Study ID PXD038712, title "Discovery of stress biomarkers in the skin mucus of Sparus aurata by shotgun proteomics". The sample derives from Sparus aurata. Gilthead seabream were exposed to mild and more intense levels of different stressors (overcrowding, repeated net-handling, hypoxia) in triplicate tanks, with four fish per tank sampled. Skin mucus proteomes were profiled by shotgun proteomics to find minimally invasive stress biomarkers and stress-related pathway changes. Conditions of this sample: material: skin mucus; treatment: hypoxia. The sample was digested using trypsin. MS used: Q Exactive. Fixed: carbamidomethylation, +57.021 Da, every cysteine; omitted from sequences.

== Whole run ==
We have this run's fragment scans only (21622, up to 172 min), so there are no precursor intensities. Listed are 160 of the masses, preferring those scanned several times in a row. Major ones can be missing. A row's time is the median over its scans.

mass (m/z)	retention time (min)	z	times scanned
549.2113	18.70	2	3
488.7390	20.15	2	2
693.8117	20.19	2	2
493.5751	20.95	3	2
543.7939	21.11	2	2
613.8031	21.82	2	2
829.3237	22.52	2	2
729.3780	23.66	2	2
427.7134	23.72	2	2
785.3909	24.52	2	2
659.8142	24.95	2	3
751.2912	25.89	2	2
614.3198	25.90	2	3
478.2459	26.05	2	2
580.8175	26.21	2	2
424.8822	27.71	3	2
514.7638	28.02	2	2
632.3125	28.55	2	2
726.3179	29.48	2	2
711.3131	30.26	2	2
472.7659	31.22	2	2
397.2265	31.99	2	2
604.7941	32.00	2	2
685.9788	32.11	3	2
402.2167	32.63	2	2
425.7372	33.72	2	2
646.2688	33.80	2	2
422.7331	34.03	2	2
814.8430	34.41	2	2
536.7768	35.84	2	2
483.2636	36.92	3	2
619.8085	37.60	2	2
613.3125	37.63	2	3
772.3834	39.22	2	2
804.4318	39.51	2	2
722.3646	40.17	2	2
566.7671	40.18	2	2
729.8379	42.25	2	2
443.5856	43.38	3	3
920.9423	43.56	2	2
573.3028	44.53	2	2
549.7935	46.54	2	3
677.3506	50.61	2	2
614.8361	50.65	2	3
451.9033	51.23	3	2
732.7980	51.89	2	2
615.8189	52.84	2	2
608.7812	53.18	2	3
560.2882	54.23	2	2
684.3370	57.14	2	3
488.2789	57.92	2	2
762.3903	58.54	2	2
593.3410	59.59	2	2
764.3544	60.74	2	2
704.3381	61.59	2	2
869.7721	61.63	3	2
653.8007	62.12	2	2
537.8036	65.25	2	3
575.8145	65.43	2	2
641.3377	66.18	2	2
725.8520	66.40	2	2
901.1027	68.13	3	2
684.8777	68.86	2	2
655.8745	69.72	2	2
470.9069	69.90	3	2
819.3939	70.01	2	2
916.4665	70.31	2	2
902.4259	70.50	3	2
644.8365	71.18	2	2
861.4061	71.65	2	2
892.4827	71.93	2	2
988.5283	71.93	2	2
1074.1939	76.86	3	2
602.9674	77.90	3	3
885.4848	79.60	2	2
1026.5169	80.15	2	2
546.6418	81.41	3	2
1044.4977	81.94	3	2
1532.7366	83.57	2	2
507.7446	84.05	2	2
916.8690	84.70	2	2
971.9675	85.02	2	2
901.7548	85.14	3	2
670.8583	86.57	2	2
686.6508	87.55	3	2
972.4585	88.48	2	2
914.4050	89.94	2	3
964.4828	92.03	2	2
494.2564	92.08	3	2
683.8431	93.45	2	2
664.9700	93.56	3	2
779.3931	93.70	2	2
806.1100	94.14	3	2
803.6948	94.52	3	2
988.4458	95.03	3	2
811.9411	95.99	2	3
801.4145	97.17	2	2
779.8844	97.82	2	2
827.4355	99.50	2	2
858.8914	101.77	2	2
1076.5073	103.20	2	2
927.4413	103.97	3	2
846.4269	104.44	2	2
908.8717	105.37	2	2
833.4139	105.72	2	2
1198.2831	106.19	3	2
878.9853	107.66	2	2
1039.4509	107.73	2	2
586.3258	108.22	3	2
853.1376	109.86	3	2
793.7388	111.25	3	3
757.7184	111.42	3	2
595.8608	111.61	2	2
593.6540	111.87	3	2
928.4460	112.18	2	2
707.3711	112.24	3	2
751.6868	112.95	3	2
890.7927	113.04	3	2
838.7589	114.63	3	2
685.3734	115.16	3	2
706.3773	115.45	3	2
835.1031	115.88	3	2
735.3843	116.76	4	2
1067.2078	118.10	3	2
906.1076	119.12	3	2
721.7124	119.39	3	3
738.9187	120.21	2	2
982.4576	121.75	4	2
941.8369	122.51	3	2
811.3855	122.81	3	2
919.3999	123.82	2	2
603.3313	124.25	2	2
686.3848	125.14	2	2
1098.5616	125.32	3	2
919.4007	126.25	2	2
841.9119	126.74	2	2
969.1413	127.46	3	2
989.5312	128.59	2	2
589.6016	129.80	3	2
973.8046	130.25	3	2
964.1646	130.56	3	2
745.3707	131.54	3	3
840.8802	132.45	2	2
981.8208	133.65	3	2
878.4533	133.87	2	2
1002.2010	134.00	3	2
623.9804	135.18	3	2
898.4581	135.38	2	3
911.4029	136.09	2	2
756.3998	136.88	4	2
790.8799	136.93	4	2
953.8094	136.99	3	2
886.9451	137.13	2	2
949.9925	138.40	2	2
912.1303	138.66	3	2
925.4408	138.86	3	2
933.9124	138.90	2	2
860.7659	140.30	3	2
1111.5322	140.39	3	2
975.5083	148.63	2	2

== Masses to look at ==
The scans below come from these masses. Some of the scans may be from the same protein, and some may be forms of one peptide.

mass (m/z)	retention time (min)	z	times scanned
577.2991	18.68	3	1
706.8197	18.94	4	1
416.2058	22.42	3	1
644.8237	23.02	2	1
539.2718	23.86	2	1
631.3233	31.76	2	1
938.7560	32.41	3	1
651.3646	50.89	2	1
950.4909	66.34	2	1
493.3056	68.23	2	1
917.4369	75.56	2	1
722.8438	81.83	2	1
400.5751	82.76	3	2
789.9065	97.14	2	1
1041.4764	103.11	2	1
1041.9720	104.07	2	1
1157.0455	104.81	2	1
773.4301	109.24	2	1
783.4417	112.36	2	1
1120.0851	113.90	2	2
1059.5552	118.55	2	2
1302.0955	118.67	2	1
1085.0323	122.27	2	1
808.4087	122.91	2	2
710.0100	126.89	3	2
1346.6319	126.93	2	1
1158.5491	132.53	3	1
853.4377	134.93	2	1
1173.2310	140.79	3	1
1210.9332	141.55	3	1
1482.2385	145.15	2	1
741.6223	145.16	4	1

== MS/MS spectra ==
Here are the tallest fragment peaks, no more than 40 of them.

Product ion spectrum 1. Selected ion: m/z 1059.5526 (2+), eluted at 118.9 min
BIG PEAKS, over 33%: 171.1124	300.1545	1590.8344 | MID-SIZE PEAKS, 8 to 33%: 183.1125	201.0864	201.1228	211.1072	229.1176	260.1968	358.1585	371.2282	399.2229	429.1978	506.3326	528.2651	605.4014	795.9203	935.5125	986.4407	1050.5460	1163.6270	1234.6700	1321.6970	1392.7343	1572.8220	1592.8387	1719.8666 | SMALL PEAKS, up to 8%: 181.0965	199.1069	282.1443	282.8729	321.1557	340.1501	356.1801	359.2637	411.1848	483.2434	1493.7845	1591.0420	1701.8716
Peak labels: 171.1124 -> b2; 181.0965 -> internal PT-H2O; 199.1069 -> internal PT; 201.1228 -> internal VE-CO; 211.1072 -> internal VE-H2O; 229.1176 -> internal VE; 260.1968 -> y2; 282.1443 -> b3-H2O; 300.1545 -> b3; 340.1501 -> internal EVE-H2O; 358.1585 -> internal EVE; 359.2637 -> y3; 371.2282 -> a4; 399.2229 -> b4; 506.3326 -> y4; 528.2651 -> b5; 605.4014 -> y5; 795.9203 -> y15 2+; 935.5125 -> y8; 1050.5460 -> y9; 1163.6270 -> y10; 1234.6700 -> y11; 1321.6970 -> y12; 1392.7343 -> y13; 1493.7845 -> y14; 1572.8220 -> y15-H2O; 1590.8344 -> y15; 1701.8716 -> y16-H2O; 1719.8666 -> y16
Rank 1: AVEVEPTASALN[Deamidated]TNDVFVLK
Posterior probability: 0.95
Lower-ranked matches: AVEVEPTASALNTN[Deamidated]DVFVLK, probability 0.05
Same sequence; the site is what is uncertain.
Source protein: Scinderin like a (scinla, A0A671V0U3)

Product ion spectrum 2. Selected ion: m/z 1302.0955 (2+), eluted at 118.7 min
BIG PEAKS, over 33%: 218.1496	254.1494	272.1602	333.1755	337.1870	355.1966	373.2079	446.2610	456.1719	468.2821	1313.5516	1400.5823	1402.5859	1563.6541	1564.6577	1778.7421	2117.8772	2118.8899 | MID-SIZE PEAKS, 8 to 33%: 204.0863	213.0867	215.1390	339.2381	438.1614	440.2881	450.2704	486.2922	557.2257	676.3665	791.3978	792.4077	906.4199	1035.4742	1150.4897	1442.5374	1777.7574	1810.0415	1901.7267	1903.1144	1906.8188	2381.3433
Peak labels: 213.0867 -> internal PD; 215.1390 -> internal TI; 218.1496 -> y2; 254.1494 -> b3-H2O; 272.1602 -> b3; 333.1755 -> y3; 373.2079 -> internal GTIT; 446.2610 -> y4; 456.1719 -> internal PDGAD; 468.2821 -> b5-H2O; 486.2922 -> b5; 676.3665 -> y6; 791.3978 -> y7; 906.4199 -> y8; 1035.4742 -> y9; 1150.4897 -> y10; 1313.5516 -> y11; 1400.5823 -> y12; 1563.6541 -> y13; 1564.6577 -> y13 13C; 1777.7574 -> y15; 2117.8772 -> y19; 2118.8899 -> y19 13C
Rank 1: LGTITPDGADVYSYDEDDMVLDAK
Posterior probability: 0.95
Source protein: Ubiquitin carboxyl-terminal hydrolase (USP5, A0A671YFJ7)

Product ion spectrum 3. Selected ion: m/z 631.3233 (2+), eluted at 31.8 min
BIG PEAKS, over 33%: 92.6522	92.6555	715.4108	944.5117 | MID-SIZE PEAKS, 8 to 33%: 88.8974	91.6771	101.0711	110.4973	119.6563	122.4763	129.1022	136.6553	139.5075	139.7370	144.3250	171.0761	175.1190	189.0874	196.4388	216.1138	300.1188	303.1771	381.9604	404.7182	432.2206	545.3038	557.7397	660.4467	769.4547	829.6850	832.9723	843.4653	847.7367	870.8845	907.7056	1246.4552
Peak labels: 101.0711 -> immonium Q; 171.0761 -> b2-H2O; 175.1190 -> y1; 189.0874 -> b2; 300.1188 -> b3-H2O; 303.1771 -> y2; 432.2206 -> y3; 545.3038 -> y4; 715.4108 -> y6; 843.4653 -> y7; 944.5117 -> y8
Rank 1: STETQGLIEQR
Posterior probability: 0.99
Source protein: Golgin A2 (GOLGA2, A0A671V0P9)

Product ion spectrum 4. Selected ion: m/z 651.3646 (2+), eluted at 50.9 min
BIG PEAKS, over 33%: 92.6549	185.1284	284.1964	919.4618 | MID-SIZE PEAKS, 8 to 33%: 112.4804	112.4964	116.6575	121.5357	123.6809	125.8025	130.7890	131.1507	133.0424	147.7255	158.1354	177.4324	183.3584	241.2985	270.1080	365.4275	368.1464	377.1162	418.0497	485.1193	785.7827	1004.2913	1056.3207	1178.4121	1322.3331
Peak labels: 185.1284 -> b2; 284.1964 -> b3; 919.4618 -> y9
Rank 1: IAVVGPGANNVYK
Posterior probability: 0.90
Source protein: Glutathione peroxidase (GPX7, A0A671UT50)

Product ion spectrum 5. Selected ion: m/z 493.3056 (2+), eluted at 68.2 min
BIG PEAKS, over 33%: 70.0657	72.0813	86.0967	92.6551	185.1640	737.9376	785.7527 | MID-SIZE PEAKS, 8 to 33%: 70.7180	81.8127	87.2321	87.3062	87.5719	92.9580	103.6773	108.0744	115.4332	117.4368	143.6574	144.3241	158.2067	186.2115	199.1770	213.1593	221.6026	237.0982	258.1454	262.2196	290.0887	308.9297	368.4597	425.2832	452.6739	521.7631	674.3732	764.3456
Peak labels: no assignments
Rank 1: unknown

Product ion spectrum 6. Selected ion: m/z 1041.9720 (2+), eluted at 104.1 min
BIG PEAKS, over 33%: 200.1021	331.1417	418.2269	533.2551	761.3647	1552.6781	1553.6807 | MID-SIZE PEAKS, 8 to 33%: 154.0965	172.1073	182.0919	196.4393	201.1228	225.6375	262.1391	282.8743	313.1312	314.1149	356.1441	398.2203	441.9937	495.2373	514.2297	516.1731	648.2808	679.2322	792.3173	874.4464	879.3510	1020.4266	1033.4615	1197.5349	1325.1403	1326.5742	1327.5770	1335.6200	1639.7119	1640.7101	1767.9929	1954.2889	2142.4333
Peak labels: 172.1073 -> a2; 182.0919 -> b2-H2O; 200.1021 -> b2; 201.1228 -> internal LS; 262.1391 -> y2; 313.1312 -> b3-H2O; 314.1149 -> b3-NH3; 331.1417 -> b3; 356.1441 -> internal PEE; 418.2269 -> y4; 514.2297 -> b5-NH3; 516.1731 -> internal PEEC; 533.2551 -> y5; 648.2808 -> y6; 679.2322 -> internal PEECY; 761.3647 -> y7; 792.3173 -> internal PEECYI; 874.4464 -> y8; 1033.4615 -> parent-NH3 2+; 1197.5349 -> y10; 1326.5742 -> y11; 1327.5770 -> y11 13C; 1552.6781 -> y13; 1553.6807 -> y13 13C; 1639.7119 -> y14; 1640.7101 -> y14 13C
Rank 1: QAMLSPEECYILDN[Deamidated]GVDK
Posterior probability: 0.99
Source protein: Scinderin like b (scinlb, A0A671XSP4)

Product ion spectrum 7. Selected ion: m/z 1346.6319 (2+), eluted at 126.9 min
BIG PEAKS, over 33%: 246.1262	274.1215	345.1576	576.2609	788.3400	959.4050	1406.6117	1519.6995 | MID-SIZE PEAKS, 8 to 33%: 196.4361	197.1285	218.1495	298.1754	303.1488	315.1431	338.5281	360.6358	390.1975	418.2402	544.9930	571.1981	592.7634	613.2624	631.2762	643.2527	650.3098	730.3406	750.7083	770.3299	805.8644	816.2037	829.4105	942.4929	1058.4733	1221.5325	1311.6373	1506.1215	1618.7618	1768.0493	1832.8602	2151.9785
Peak labels: 197.1285 -> internal PV; 218.1495 -> y2; 246.1262 -> a2; 274.1215 -> b2; 298.1754 -> internal PVT; 345.1576 -> b3; 390.1975 -> y4; 571.1981 -> internal PDGEGD; 576.2609 -> y6; 631.2762 -> internal PVTMSD; 770.3299 -> y8-H2O; 788.3400 -> y8; 959.4050 -> y10; 1058.4733 -> y11; 1221.5325 -> y12; 1406.6117 -> y14; 1519.6995 -> y15; 1618.7618 -> y16; 1832.8602 -> y18; 2151.9785 -> y21
Rank 1: CIAPVTMSDVVLGQYVGNPDGEGDAK
Posterior probability: 0.99
Source protein: Glucose-6-phosphate 1-dehydrogenase (G6PD, A0A671W2T6)

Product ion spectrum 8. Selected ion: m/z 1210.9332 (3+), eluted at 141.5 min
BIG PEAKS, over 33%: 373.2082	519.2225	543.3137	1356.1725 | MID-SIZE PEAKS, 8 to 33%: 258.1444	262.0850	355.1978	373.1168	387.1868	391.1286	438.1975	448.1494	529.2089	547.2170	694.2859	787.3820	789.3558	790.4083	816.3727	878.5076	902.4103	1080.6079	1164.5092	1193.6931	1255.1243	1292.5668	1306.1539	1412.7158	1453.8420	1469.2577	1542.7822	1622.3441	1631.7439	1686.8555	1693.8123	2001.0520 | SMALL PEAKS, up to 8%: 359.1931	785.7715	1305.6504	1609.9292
Peak labels: 258.1444 -> y2-H2O; 262.0850 -> b2; 355.1978 -> y3-H2O; 373.1168 -> b3-H2O; 373.2082 -> y3; 387.1868 -> internal TEGV; 391.1286 -> b3; 448.1494 -> b4; 519.2225 -> a5; 529.2089 -> b5-H2O; 543.3137 -> y5; 547.2170 -> b5; 694.2859 -> b6; 787.3820 -> y7; 789.3558 -> b7-H2O; 816.3727 -> y14 2+; 902.4103 -> y8; 1164.5092 -> y10; 1255.1243 -> y22 2+; 1292.5668 -> y11; 1305.6504 -> y23 2+; 1306.1539 -> y23 2+ 13C; 1356.1725 -> y24 2+; 1412.7158 -> y25 2+; 1469.2577 -> y26 2+; 1542.7822 -> y27 2+; 1631.7439 -> y14
Rank 1: CTEGVFLLTTSPRPVLVEPLEQFDDEDGLPEK
Posterior probability: 0.99
Source protein: Splicing factor proline/glutamine-rich (sfpq, A0A671YVS8)

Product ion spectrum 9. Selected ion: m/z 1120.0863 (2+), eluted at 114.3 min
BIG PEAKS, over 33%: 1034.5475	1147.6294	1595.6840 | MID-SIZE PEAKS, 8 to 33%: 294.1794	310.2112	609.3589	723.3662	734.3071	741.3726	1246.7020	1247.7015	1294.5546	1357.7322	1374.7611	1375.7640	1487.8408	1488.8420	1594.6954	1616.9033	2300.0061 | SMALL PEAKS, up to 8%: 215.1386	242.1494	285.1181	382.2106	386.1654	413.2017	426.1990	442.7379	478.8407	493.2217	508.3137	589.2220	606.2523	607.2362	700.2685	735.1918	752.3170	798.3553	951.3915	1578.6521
Peak labels: 215.1386 -> internal TL; 242.1494 -> internal QI; 294.1794 -> y2; 310.2112 -> internal VLP; 426.1990 -> internal PAGAE; 508.3137 -> y4; 606.2523 -> b6-H2O; 607.2362 -> b6-NH3; 609.3589 -> y5; 734.3071 -> b7-H2O; 752.3170 -> b7; 1034.5475 -> y10; 1147.6294 -> y11; 1246.7020 -> y12; 1247.7015 -> y12 13C; 1357.7322 -> y13-NH3; 1374.7611 -> y13; 1375.7640 -> y13 13C; 1487.8408 -> y14; 1488.8420 -> y14 13C
Rank 1: GYSNTTQIQVLPAGAETTLFK
Posterior probability: 0.90
Source protein: Scinderin like b (scinlb, A0A671XSP4)

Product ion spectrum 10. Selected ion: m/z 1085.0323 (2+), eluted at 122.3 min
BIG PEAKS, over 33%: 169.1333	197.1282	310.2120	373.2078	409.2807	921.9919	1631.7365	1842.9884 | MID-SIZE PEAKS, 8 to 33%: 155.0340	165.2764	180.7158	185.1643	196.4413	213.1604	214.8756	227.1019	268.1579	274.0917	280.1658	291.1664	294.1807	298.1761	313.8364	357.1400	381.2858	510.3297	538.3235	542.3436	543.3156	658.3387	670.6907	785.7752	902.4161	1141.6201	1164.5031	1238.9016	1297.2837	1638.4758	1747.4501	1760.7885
Against scan 8, the neutral mass is about 1461.73 Da lighter. The peaks in common include scan 8's y3, y5, y8, y10 and y14.
Peak labels: 169.1333 -> a2; 185.1643 -> internal VL-CO; 197.1282 -> b2; 213.1604 -> internal VL; 227.1019 -> internal EP; 310.2120 -> b3; 373.2078 -> y3; 381.2858 -> a4; 409.2807 -> b4; 510.3297 -> a5; 538.3235 -> b5; 543.3156 -> y5; 658.3387 -> y6; 902.4161 -> y8; 1164.5031 -> y10; 1631.7365 -> y14; 1760.7885 -> y15
Rank 1: PVLVEPLEQFDDEDGLPEK
Posterior probability: 0.99
Source protein: Splicing factor proline/glutamine-rich (sfpq, A0A671YVS8)

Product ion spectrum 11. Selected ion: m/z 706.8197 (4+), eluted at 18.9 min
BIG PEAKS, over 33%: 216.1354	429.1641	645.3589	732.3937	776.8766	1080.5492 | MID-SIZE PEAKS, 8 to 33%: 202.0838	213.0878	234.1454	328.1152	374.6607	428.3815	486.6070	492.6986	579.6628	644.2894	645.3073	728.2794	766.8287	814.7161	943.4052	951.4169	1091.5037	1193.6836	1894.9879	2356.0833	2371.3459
Peak labels: 202.0838 -> internal SN; 213.0878 -> internal PD; 216.1354 -> b2; 234.1454 -> y2; 328.1152 -> internal PDD; 429.1641 -> internal PDDT; 644.2894 -> b6; 645.3589 -> y6; 732.3937 -> y7; 776.8766 -> y14 2+; 943.4052 -> b9; 1080.5492 -> y10
Rank 1: SKPDDTPSDSNQSQQEPNHSPSVQSK
Posterior probability: 0.90
Source protein: Kinesin family member 13B (KIF13B, A0A671XLT9)

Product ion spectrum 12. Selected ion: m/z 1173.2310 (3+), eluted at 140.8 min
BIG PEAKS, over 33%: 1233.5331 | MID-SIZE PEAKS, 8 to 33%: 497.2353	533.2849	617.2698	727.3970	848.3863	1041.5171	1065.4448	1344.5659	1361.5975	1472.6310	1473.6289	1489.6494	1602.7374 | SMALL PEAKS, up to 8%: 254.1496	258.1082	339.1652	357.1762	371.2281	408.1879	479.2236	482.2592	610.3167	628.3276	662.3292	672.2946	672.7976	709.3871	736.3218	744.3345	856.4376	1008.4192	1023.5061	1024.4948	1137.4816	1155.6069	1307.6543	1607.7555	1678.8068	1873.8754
Peak labels: 258.1082 -> b2; 339.1652 -> b3-H2O; 357.1762 -> b3; 371.2281 -> internal VSAL; 497.2353 -> b5-H2O; 533.2849 -> y4; 610.3167 -> b6-H2O; 617.2698 -> y11 2+; 628.3276 -> b6; 662.3292 -> y5; 672.2946 -> y12-H2O 2+; 672.7976 -> y12-H2O 2+ 13C; 709.3871 -> b7-H2O; 727.3970 -> b7; 736.3218 -> y13-H2O 2+; 848.3863 -> y7; 856.4376 -> b8; 1008.4192 -> y8; 1023.5061 -> b10-H2O; 1024.4948 -> b10-NH3; 1041.5171 -> b10; 1065.4448 -> y9; 1233.5331 -> y11; 1344.5659 -> y12-NH3; 1361.5975 -> y12; 1472.6310 -> y13-NH3; 1473.6289 -> y13-NH3 13C; 1489.6494 -> y13; 1602.7374 -> y14; 1873.8754 -> y17
Rank 1: EQVSALVENAISGQSMGTLIQQPAGCGEQ[Deamidated]NMIR
Posterior probability: 0.90
Lower-ranked matches: EQVSALVENAISGQSMGTLIQQPAGCGEQN[Deamidated]MIR, probability 0.10
Same sequence; the site is what is uncertain.
Source protein: Complement C3-like (LOC115582874, A0A671YQN5)

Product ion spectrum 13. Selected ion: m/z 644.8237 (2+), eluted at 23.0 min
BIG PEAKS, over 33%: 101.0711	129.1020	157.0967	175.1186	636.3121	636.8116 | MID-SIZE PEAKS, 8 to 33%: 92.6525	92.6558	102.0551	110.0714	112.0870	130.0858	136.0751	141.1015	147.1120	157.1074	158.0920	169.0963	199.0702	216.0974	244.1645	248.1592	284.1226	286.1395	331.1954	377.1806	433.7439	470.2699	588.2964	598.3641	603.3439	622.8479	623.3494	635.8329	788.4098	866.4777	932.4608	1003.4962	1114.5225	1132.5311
Peak labels: 101.0711 -> immonium Q; 102.0551 -> immonium E; 129.1020 -> a2; 130.0858 -> y1-NH3; 147.1120 -> y1; 157.0967 -> b2; 244.1645 -> y2; 286.1395 -> b3; 331.1954 -> y3; 588.2964 -> y5; 636.3121 -> parent-NH3 2+; 636.8116 -> parent-NH3 2+ 13C; 788.4098 -> y7; 1003.4962 -> y9; 1114.5225 -> y10-H2O
Rank 1: GVESQSLQESPK
Posterior probability: 0.99
Source protein: Golgin A2 (GOLGA2, A0A671V0P9)

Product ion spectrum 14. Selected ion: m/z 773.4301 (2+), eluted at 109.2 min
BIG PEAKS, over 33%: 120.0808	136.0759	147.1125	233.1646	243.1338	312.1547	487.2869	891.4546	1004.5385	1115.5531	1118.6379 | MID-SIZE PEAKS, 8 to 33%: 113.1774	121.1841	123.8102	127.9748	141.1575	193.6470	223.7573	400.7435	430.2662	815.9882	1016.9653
Peak labels: 120.0808 -> immonium F; 147.1125 -> y1; 243.1338 -> b2; 312.1547 -> b3-H2O; 430.2662 -> y4; 487.2869 -> y5; 891.4546 -> y8; 1004.5385 -> y9
Rank 1: LESVLLEQFGPSVK
Posterior probability: 0.90
Source protein: RNA helicase (DHX58, A0A671XPU7)

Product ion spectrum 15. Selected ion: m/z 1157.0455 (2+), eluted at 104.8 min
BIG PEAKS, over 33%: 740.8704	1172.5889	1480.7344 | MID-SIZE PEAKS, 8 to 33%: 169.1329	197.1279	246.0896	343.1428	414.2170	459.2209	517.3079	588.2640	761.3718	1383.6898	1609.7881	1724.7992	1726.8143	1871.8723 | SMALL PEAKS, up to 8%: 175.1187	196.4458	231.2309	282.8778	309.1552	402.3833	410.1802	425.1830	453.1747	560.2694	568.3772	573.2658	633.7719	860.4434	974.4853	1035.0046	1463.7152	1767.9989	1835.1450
Peak labels: 169.1329 -> internal PV-CO; 175.1187 -> y1; 197.1279 -> internal PV; 246.0896 -> b2; 309.1552 -> internal PPN; 343.1428 -> b3; 425.1830 -> b4-NH3; 459.2209 -> internal PVFD; 517.3079 -> y4; 588.2640 -> internal PVFDE; 740.8704 -> y13 2+; 761.3718 -> y6; 860.4434 -> y7; 974.4853 -> y8; 1172.5889 -> y10; 1383.6898 -> y12; 1463.7152 -> y13-NH3; 1480.7344 -> y13; 1609.7881 -> y14; 1724.7992 -> y15; 1871.8723 -> y16
Rank 1: MNPVFDEPPNPTNVEDTLQR
Posterior probability: 0.99
Source protein: Tropomodulin 2 (TMOD3, A0A671XXZ7)

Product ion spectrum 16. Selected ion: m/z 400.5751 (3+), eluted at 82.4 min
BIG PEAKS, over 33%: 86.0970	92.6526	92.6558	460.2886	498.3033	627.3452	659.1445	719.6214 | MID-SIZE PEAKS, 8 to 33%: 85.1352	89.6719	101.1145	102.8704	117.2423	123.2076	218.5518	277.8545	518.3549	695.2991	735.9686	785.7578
Peak labels: 86.0970 -> immonium L/I; 460.2886 -> y4; 498.3033 -> b4; 627.3452 -> b5
Rank 1: RLLDELTLAR
Posterior probability: 0.90
Source protein: Keratin 15 (krt94, A0A671TYG0) (or a close relative)

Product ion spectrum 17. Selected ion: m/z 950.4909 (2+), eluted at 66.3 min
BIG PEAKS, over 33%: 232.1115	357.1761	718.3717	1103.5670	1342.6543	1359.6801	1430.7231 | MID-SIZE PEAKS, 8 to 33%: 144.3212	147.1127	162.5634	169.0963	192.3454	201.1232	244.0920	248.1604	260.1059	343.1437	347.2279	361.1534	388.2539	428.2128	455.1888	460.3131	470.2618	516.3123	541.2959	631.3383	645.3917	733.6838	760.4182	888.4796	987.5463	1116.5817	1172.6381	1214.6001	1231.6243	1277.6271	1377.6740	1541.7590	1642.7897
Peak labels: 147.1127 -> y1; 201.1232 -> a2; 244.0920 -> internal DQ; 357.1761 -> b3; 388.2539 -> y3; 428.2128 -> internal DQLA; 470.2618 -> b4; 516.3123 -> y4; 541.2959 -> b5; 631.3383 -> y5; 718.3717 -> y6; 888.4796 -> y8; 1103.5670 -> y10; 1214.6001 -> y11-NH3; 1231.6243 -> y11; 1342.6543 -> y12-NH3; 1359.6801 -> y12; 1430.7231 -> y13
Rank 1: LDQLAQQSQGLSDQLQK
Posterior probability: 0.99
Source protein: Golgin A2 (GOLGA2, A0A671V0P9)

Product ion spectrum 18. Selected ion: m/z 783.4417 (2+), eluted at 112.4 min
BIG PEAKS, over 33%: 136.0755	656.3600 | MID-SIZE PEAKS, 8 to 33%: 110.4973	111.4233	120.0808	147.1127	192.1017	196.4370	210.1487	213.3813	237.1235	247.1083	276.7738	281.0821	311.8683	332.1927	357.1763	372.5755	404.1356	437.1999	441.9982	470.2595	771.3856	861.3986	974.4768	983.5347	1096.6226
Peak labels: 147.1127 -> y1; 357.1763 -> b3; 470.2595 -> b4; 656.3600 -> y6; 771.3856 -> y7; 983.5347 -> y9; 1096.6226 -> y10
Rank 1: LDQILVLDPPSDLK
Posterior probability: 0.90
Source protein: Vesicle-associated membrane protein-associated protein A (VAPA, A0A671VT40)

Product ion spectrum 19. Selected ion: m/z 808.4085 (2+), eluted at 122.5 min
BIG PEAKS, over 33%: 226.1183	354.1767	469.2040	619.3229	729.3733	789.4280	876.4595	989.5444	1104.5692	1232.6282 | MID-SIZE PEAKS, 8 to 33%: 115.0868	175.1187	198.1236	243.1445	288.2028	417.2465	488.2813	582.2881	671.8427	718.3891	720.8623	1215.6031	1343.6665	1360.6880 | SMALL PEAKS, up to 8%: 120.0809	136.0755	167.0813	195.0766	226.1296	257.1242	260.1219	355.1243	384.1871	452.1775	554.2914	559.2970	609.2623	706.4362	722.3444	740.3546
Peak labels: 175.1187 -> y1; 198.1236 -> internal PQ-CO; 226.1183 -> internal PQ; 257.1242 -> internal QQ; 288.2028 -> y2; 354.1767 -> internal PQQ; 384.1871 -> b4; 417.2465 -> y3; 469.2040 -> internal PQQD; 488.2813 -> y4; 582.2881 -> internal PQQDL; 609.2623 -> b6-H2O; 619.3229 -> y5; 671.8427 -> y12-H2O 2+; 718.3891 -> y6; 720.8623 -> y13-NH3 2+; 722.3444 -> b7-H2O; 729.3733 -> y13 2+; 740.3546 -> b7; 789.4280 -> y7; 876.4595 -> y8; 989.5444 -> y9; 1104.5692 -> y10; 1215.6031 -> y11-NH3; 1232.6282 -> y11; 1343.6665 -> y12-NH3; 1360.6880 -> y12
Rank 1: ASPQQDLSAVMAEIR
Posterior probability: 0.99
Source protein: Keratin 15 (krt94, A0A671TYG0) (or a close relative)

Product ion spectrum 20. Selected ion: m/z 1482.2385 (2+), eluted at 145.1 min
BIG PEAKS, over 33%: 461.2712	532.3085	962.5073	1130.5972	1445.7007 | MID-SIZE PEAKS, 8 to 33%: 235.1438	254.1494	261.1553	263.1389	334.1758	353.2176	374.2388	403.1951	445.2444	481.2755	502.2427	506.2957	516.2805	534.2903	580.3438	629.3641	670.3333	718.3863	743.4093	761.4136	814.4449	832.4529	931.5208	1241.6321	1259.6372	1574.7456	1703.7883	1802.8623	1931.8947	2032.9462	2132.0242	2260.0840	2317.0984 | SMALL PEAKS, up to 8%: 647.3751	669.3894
Peak labels: 235.1438 -> a2; 261.1553 -> y3; 263.1389 -> b2; 334.1758 -> b3; 374.2388 -> y4; 403.1951 -> b4-H2O; 461.2712 -> y5; 502.2427 -> internal APFW; 506.2957 -> a5; 516.2805 -> b5-H2O; 532.3085 -> y6; 534.2903 -> b5; 629.3641 -> b6-H2O; 647.3751 -> b6; 670.3333 -> internal PAPFWA; 718.3863 -> y7; 743.4093 -> b8-H2O; 761.4136 -> b8; 814.4449 -> b9-H2O; 832.4529 -> b9; 931.5208 -> b10; 962.5073 -> y9; 1130.5972 -> y11; 1241.6321 -> y12-H2O; 1259.6372 -> y12; 1445.7007 -> y14; 1574.7456 -> y15; 1703.7883 -> y16; 1802.8623 -> y17; 1931.8947 -> y18; 2032.9462 -> y19; 2132.0242 -> y20; 2260.0840 -> y22; 2317.0984 -> y23
Rank 1: YVASLLGGAVTEVEEGEEPAPFWASLGGK
Posterior probability: 0.99
Source protein: Scinderin like a (scinla, A0A671V0U3)

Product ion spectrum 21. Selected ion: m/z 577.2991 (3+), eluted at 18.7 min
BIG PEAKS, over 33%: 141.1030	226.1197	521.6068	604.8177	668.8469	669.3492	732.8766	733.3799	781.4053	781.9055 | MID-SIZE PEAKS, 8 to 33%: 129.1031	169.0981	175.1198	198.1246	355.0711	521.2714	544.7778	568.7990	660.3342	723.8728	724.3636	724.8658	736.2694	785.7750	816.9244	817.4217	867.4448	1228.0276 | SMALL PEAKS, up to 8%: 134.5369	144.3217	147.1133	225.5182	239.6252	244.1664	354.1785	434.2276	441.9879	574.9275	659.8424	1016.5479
Peak labels: 141.1030 -> a2; 169.0981 -> b2; 175.1198 -> y1; 198.1246 -> internal PQ-CO; 226.1197 -> internal PQ; 354.1785 -> internal PQQ; 434.2276 -> y8 2+; 521.2714 -> y14 3+; 521.6068 -> y14 3+ 13C; 604.8177 -> y11 2+; 660.3342 -> y12-NH3 2+; 668.8469 -> y12 2+; 669.3492 -> y12 2+ 13C; 724.3636 -> y13-NH3 2+; 724.8658 -> y13-NH3 2+ 13C; 732.8766 -> y13 2+; 733.3799 -> y13 2+ 13C; 781.4053 -> y14 2+; 781.9055 -> y14 2+ 13C; 816.9244 -> y15 2+; 817.4217 -> y15 2+ 13C; 867.4448 -> y8
Rank 1: PAPQQGQRPGPQQGQR
Posterior probability: 0.90
Source protein: Splicing factor proline/glutamine-rich (sfpq, A0A671YVS8)

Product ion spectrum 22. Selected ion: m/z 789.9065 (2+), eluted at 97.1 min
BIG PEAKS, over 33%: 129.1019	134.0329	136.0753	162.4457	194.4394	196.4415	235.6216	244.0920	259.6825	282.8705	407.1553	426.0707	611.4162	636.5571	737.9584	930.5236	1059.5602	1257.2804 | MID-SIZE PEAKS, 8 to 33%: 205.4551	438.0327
Peak labels: 129.1019 -> y1-H2O; 136.0753 -> immonium Y; 244.0920 -> b2; 407.1553 -> b3; 930.5236 -> y9; 1059.5602 -> y10
Rank 1: NEYLEELTGQAIAK
Posterior probability: 0.90
Source protein: RNA helicase (DHX58, A0A671XPU7)

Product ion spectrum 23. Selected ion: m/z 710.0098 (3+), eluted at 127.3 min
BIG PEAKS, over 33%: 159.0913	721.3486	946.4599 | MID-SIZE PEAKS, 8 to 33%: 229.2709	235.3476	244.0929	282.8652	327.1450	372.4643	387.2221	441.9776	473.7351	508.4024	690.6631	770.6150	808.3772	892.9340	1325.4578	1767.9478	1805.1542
Peak labels: no assignments
Rank 1: no reliable match

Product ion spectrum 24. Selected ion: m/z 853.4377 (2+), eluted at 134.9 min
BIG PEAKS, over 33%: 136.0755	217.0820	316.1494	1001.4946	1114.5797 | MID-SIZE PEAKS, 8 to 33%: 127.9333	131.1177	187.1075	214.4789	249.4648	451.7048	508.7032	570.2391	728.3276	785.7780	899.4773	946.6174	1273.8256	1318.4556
Peak labels: 136.0755 -> immonium Y; 217.0820 -> b2; 316.1494 -> b3; 570.2391 -> internal PEEVD; 1001.4946 -> y8; 1114.5797 -> y9
Rank 1: TDVLYLPEEVDWVK
Posterior probability: 0.90
Source protein: Aminopeptidase (ERAP1, A0A671WWM2)

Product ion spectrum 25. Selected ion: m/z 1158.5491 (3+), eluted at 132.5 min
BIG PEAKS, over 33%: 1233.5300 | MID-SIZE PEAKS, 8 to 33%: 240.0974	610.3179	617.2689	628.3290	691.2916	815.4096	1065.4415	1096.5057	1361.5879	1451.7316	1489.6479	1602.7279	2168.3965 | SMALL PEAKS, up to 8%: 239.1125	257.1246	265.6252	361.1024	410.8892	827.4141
Peak labels: 240.0974 -> b2-H2O; 257.1246 -> internal QQ; 610.3179 -> b6-H2O; 617.2689 -> y11 2+; 628.3290 -> b6; 1065.4415 -> y9; 1233.5300 -> y11; 1361.5879 -> y12; 1489.6479 -> y13; 1602.7279 -> y14
Rank 1: EQVSALVENAVGGQSMGTLIQQPAGCGEQN[Deamidated]MIR
Posterior probability: 0.45
Lower-ranked matches: EQVSALVENAVGGQSMGTLIQQPAGCGEQ[Deamidated]NMIR, probability 0.10
Same sequence; the site is what is uncertain.
Source protein: a variant or close relative of Complement C3-like (LOC115582874, A0A671YQN5), if the peptide is right

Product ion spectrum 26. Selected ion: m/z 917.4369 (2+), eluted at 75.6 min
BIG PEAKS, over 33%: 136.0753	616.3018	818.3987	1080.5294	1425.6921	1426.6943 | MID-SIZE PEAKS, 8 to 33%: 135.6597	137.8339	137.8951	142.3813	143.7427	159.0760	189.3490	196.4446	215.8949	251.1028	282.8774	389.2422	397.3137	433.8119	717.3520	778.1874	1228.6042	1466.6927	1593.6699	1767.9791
Peak labels: 136.0753 -> immonium Y; 159.0760 -> internal GT; 251.1028 -> b2; 616.3018 -> y6; 717.3520 -> y7; 818.3987 -> y8; 1080.5294 -> y10; 1425.6921 -> y13; 1426.6943 -> y13 13C
Rank 1: YSGTPTFYVTTPSEGAR
Posterior probability: 0.90
Source protein: Galactokinase (galk1, A0A671VEI1)

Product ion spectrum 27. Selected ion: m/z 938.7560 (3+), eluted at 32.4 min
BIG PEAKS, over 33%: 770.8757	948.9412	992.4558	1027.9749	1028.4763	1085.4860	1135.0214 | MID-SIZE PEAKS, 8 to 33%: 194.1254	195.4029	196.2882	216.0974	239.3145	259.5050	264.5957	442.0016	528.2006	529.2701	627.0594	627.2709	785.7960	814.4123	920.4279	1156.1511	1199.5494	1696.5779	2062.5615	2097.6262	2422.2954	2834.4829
Peak labels: 216.0974 -> internal SQ; 528.2006 -> b6-H2O; 529.2701 -> y4; 627.2709 -> b7-H2O; 770.8757 -> y13 2+; 814.4123 -> y6; 920.4279 -> y16 2+; 948.9412 -> y17 2+; 992.4558 -> y18 2+; 1027.9749 -> y19 2+; 1028.4763 -> y19 2+ 13C; 1085.4860 -> y20 2+; 1135.0214 -> y21 2+
Rank 1: GTDGSQVDASGPSDAQQNVADREPQER
Posterior probability: 0.90
Source protein: Kinesin family member 13B (KIF13B, A0A671XLT9)

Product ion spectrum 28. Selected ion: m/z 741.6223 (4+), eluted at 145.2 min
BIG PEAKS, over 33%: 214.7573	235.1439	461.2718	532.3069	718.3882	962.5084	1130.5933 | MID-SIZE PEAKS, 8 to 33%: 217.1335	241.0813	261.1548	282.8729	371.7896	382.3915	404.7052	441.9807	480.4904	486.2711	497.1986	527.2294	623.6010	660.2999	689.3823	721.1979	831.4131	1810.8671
The same neutral mass as scan 20, at another charge and at about the same time. Shared peaks include that scan's y3, y5, y6, y7, y9 and y11.
Peak labels: 235.1439 -> a2; 261.1548 -> y3; 461.2718 -> y5; 532.3069 -> y6; 718.3882 -> y7; 962.5084 -> y9; 1130.5933 -> y11
Rank 1: YVASLLGGAVTEVEEGEEPAPFWASLGGK
Posterior probability: 0.60
Source protein: Scinderin like a (scinla, A0A671V0U3), if the peptide is right

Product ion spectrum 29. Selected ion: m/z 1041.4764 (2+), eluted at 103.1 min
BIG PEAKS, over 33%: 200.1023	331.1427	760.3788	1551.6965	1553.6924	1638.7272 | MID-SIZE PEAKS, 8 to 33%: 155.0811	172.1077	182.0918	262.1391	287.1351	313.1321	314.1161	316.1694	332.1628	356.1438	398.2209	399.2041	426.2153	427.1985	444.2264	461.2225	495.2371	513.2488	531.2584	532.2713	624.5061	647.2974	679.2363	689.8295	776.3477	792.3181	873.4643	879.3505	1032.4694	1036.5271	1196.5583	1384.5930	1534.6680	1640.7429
Compared with scan 6, the neutral mass is about 0.99 Da lighter. Shared peaks include that scan's b2, b3 and y2. Moved by the same mass: scan 6's y5 to 532.2713, y6 to 647.2974, y7 to 760.3788, y8 to 873.4643, y10 to 1196.5583.
Peak labels: 172.1077 -> a2; 182.0918 -> b2-H2O; 200.1023 -> b2; 262.1391 -> y2; 313.1321 -> b3-H2O; 314.1161 -> b3-NH3; 316.1694 -> internal AML; 331.1427 -> b3; 332.1628 -> internal MLS; 356.1438 -> internal PEE; 426.2153 -> b4-H2O; 427.1985 -> b4-NH3; 444.2264 -> b4; 513.2488 -> b5-H2O; 531.2584 -> b5; 532.2713 -> y5; 647.2974 -> y6; 679.2363 -> internal PEECY; 760.3788 -> y7; 776.3477 -> y13 2+; 792.3181 -> internal PEECYI; 873.4643 -> y8; 1032.4694 -> parent-H2O 2+; 1036.5271 -> y9; 1196.5583 -> y10; 1534.6680 -> y13-NH3; 1551.6965 -> y13; 1638.7272 -> y14
Rank 1: QAMLSPEECYILDNGVDK
Posterior probability: 0.99
Source protein: Scinderin like b (scinlb, A0A671XSP4)

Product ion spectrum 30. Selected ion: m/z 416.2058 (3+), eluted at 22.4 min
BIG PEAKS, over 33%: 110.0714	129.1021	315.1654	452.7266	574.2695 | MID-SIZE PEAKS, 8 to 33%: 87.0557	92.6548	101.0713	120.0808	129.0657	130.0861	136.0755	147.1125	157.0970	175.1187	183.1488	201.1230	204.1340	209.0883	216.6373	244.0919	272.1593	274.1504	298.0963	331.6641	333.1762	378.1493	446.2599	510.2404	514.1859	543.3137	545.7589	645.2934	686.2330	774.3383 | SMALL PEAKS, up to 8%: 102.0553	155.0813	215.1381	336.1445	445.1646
Peak labels: 101.0713 -> internal GA-CO; 102.0553 -> immonium E; 129.0657 -> internal GA; 129.1021 -> a2; 157.0970 -> b2; 175.1187 -> y1; 216.6373 -> y3 2+; 244.0919 -> internal GAD; 274.1504 -> y4 2+; 331.6641 -> y5 2+; 452.7266 -> y7 2+; 510.2404 -> y8 2+; 545.7589 -> y9 2+; 574.2695 -> y10 2+; 645.2934 -> y5-NH3; 774.3383 -> y6-NH3
Rank 1: VGADLEDDTRR
Posterior probability: 0.99
Source protein: Mitochondrial enolase superfamily member 1 (ENOSF1, A0A671VHM4)

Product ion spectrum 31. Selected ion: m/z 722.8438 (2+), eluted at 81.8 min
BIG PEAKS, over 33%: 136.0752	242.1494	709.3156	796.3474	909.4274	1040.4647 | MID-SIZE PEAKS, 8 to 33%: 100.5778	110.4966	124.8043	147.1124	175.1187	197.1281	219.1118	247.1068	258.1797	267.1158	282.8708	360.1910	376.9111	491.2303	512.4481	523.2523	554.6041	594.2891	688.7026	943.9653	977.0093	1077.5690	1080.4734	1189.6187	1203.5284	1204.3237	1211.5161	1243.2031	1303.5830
Peak labels: 136.0752 -> immonium Y; 147.1124 -> y1; 242.1494 -> b3; 523.2523 -> y5; 594.2891 -> y6; 709.3156 -> y7; 796.3474 -> y8; 909.4274 -> y9; 1040.4647 -> y10; 1203.5284 -> y11
Rank 1: GALYMISDASGTMK
Posterior probability: 0.99
Source protein: Scinderin like b (scinlb, A0A671XSP4)

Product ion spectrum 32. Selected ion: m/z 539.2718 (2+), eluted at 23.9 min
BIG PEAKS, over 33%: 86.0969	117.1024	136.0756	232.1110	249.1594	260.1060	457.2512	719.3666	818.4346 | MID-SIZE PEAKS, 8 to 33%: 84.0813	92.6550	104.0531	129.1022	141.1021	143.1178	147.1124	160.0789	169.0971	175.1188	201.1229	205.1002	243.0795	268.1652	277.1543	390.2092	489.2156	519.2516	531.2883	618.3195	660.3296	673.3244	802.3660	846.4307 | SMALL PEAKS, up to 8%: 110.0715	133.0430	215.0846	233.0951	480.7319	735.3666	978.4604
Peak labels: 133.0430 -> immonium C(cam); 175.1188 -> y1; 232.1110 -> a2; 260.1060 -> b2; 390.2092 -> y3; 480.7319 -> y8-H2O 2+; 519.2516 -> y4; 618.3195 -> y5; 719.3666 -> y6; 818.4346 -> y7; 978.4604 -> y8
Rank 1: VCVTVEQSR
Posterior probability: 0.99
Source protein: a variant or close relative of Uncharacterized protein (A0A671W8I2)

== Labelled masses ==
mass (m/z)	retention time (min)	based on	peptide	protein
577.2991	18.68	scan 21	PAPQQGQRPGPQQGQR	sfpq
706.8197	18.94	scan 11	SKPDDTPSDSNQSQQEPNHSPSVQSK	KIF13B
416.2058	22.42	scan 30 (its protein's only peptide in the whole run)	VGADLEDDTRR	ENOSF1 (rests on one peptide)
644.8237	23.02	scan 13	GVESQSLQESPK	GOLGA2
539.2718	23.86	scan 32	VCVTVEQSR	a variant or close relative of Uncharacterized protein (A0A671W8I2)
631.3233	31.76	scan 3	STETQGLIEQR	GOLGA2
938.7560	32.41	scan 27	GTDGSQVDASGPSDAQQNVADREPQER	KIF13B
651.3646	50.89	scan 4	IAVVGPGANNVYK	GPX7
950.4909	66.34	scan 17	LDQLAQQSQGLSDQLQK	GOLGA2
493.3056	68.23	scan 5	no label	-
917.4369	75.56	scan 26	YSGTPTFYVTTPSEGAR	galk1
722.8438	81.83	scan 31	GALYMISDASGTMK	scinlb
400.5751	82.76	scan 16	RLLDELTLAR	krt94 (or a close relative)
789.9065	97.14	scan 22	NEYLEELTGQAIAK	DHX58
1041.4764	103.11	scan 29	QAMLSPEECYILDNGVDK	scinlb
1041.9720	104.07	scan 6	QAMLSPEECYILDN[Deamidated]GVDK	scinlb
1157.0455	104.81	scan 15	MNPVFDEPPNPTNVEDTLQR	TMOD3
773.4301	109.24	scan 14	LESVLLEQFGPSVK	DHX58
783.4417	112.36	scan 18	LDQILVLDPPSDLK	VAPA
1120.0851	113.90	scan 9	GYSNTTQIQVLPAGAETTLFK	scinlb
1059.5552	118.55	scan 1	AVEVEPTASALN[Deamidated]TNDVFVLK (site uncertain)	scinla
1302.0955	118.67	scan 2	LGTITPDGADVYSYDEDDMVLDAK	USP5
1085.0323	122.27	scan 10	PVLVEPLEQFDDEDGLPEK	sfpq
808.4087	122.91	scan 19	ASPQQDLSAVMAEIR	krt94 (or a close relative)
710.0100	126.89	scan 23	no label	-
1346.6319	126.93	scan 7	CIAPVTMSDVVLGQYVGNPDGEGDAK	G6PD
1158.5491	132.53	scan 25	EQVSALVENAVGGQSMGTLIQQPAGCGEQN[Deamidated]MIR (only a guess)	a variant or close relative of Complement C3-like (A0A671YQN5), if the peptide is right
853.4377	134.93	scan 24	TDVLYLPEEVDWVK	ERAP1
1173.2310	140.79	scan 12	EQVSALVENAISGQSMGTLIQQPAGCGEQ[Deamidated]NMIR (site uncertain)	Complement C3-like (A0A671YQN5)
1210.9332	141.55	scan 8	CTEGVFLLTTSPRPVLVEPLEQFDDEDGLPEK	sfpq
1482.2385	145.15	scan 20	YVASLLGGAVTEVEEGEEPAPFWASLGGK	scinla
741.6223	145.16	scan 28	YVASLLGGAVTEVEEGEEPAPFWASLGGK (uncertain)	scinla, if the peptide is right

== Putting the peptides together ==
- Scans 1 and 20: 2 peptides of Scinderin like a (scinla, A0A671V0U3). These scans cover residues 506-525 and 548-576 of its 716 residues. Scan 28 may belong here too.
- Scans 3, 13 and 17: 3 peptides of Golgin A2 (GOLGA2, A0A671V0P9). These scans cover residues 226-242, 656-666 and 762-773 of its 1106 residues.
- Scans 6, 9, 29 and 31: 3 peptides of Scinderin like b (scinlb, A0A671XSP4). These scans cover residues 253-266, 278-295 and 325-345 of its 731 residues.
- Scans 8, 10 and 21: 3 peptides of Splicing factor proline/glutamine-rich (sfpq, A0A671YVS8). These scans cover residues 185-200 and 417-448 of its 676 residues.
- Scans 11 and 27: 2 peptides of Kinesin family member 13B (KIF13B, A0A671XLT9). These scans cover residues 853-879 and 1632-1657 of its 2050 residues.
- Scans 14 and 22: 2 peptides of RNA helicase (DHX58, A0A671XPU7). These scans cover residues 386-399 and 526-539 of its 709 residues.
- Scans 16 and 19: 2 peptides of Keratin 15 (krt94, A0A671TYG0). These scans cover residues 222-231 and 273-287 of its 457 residues.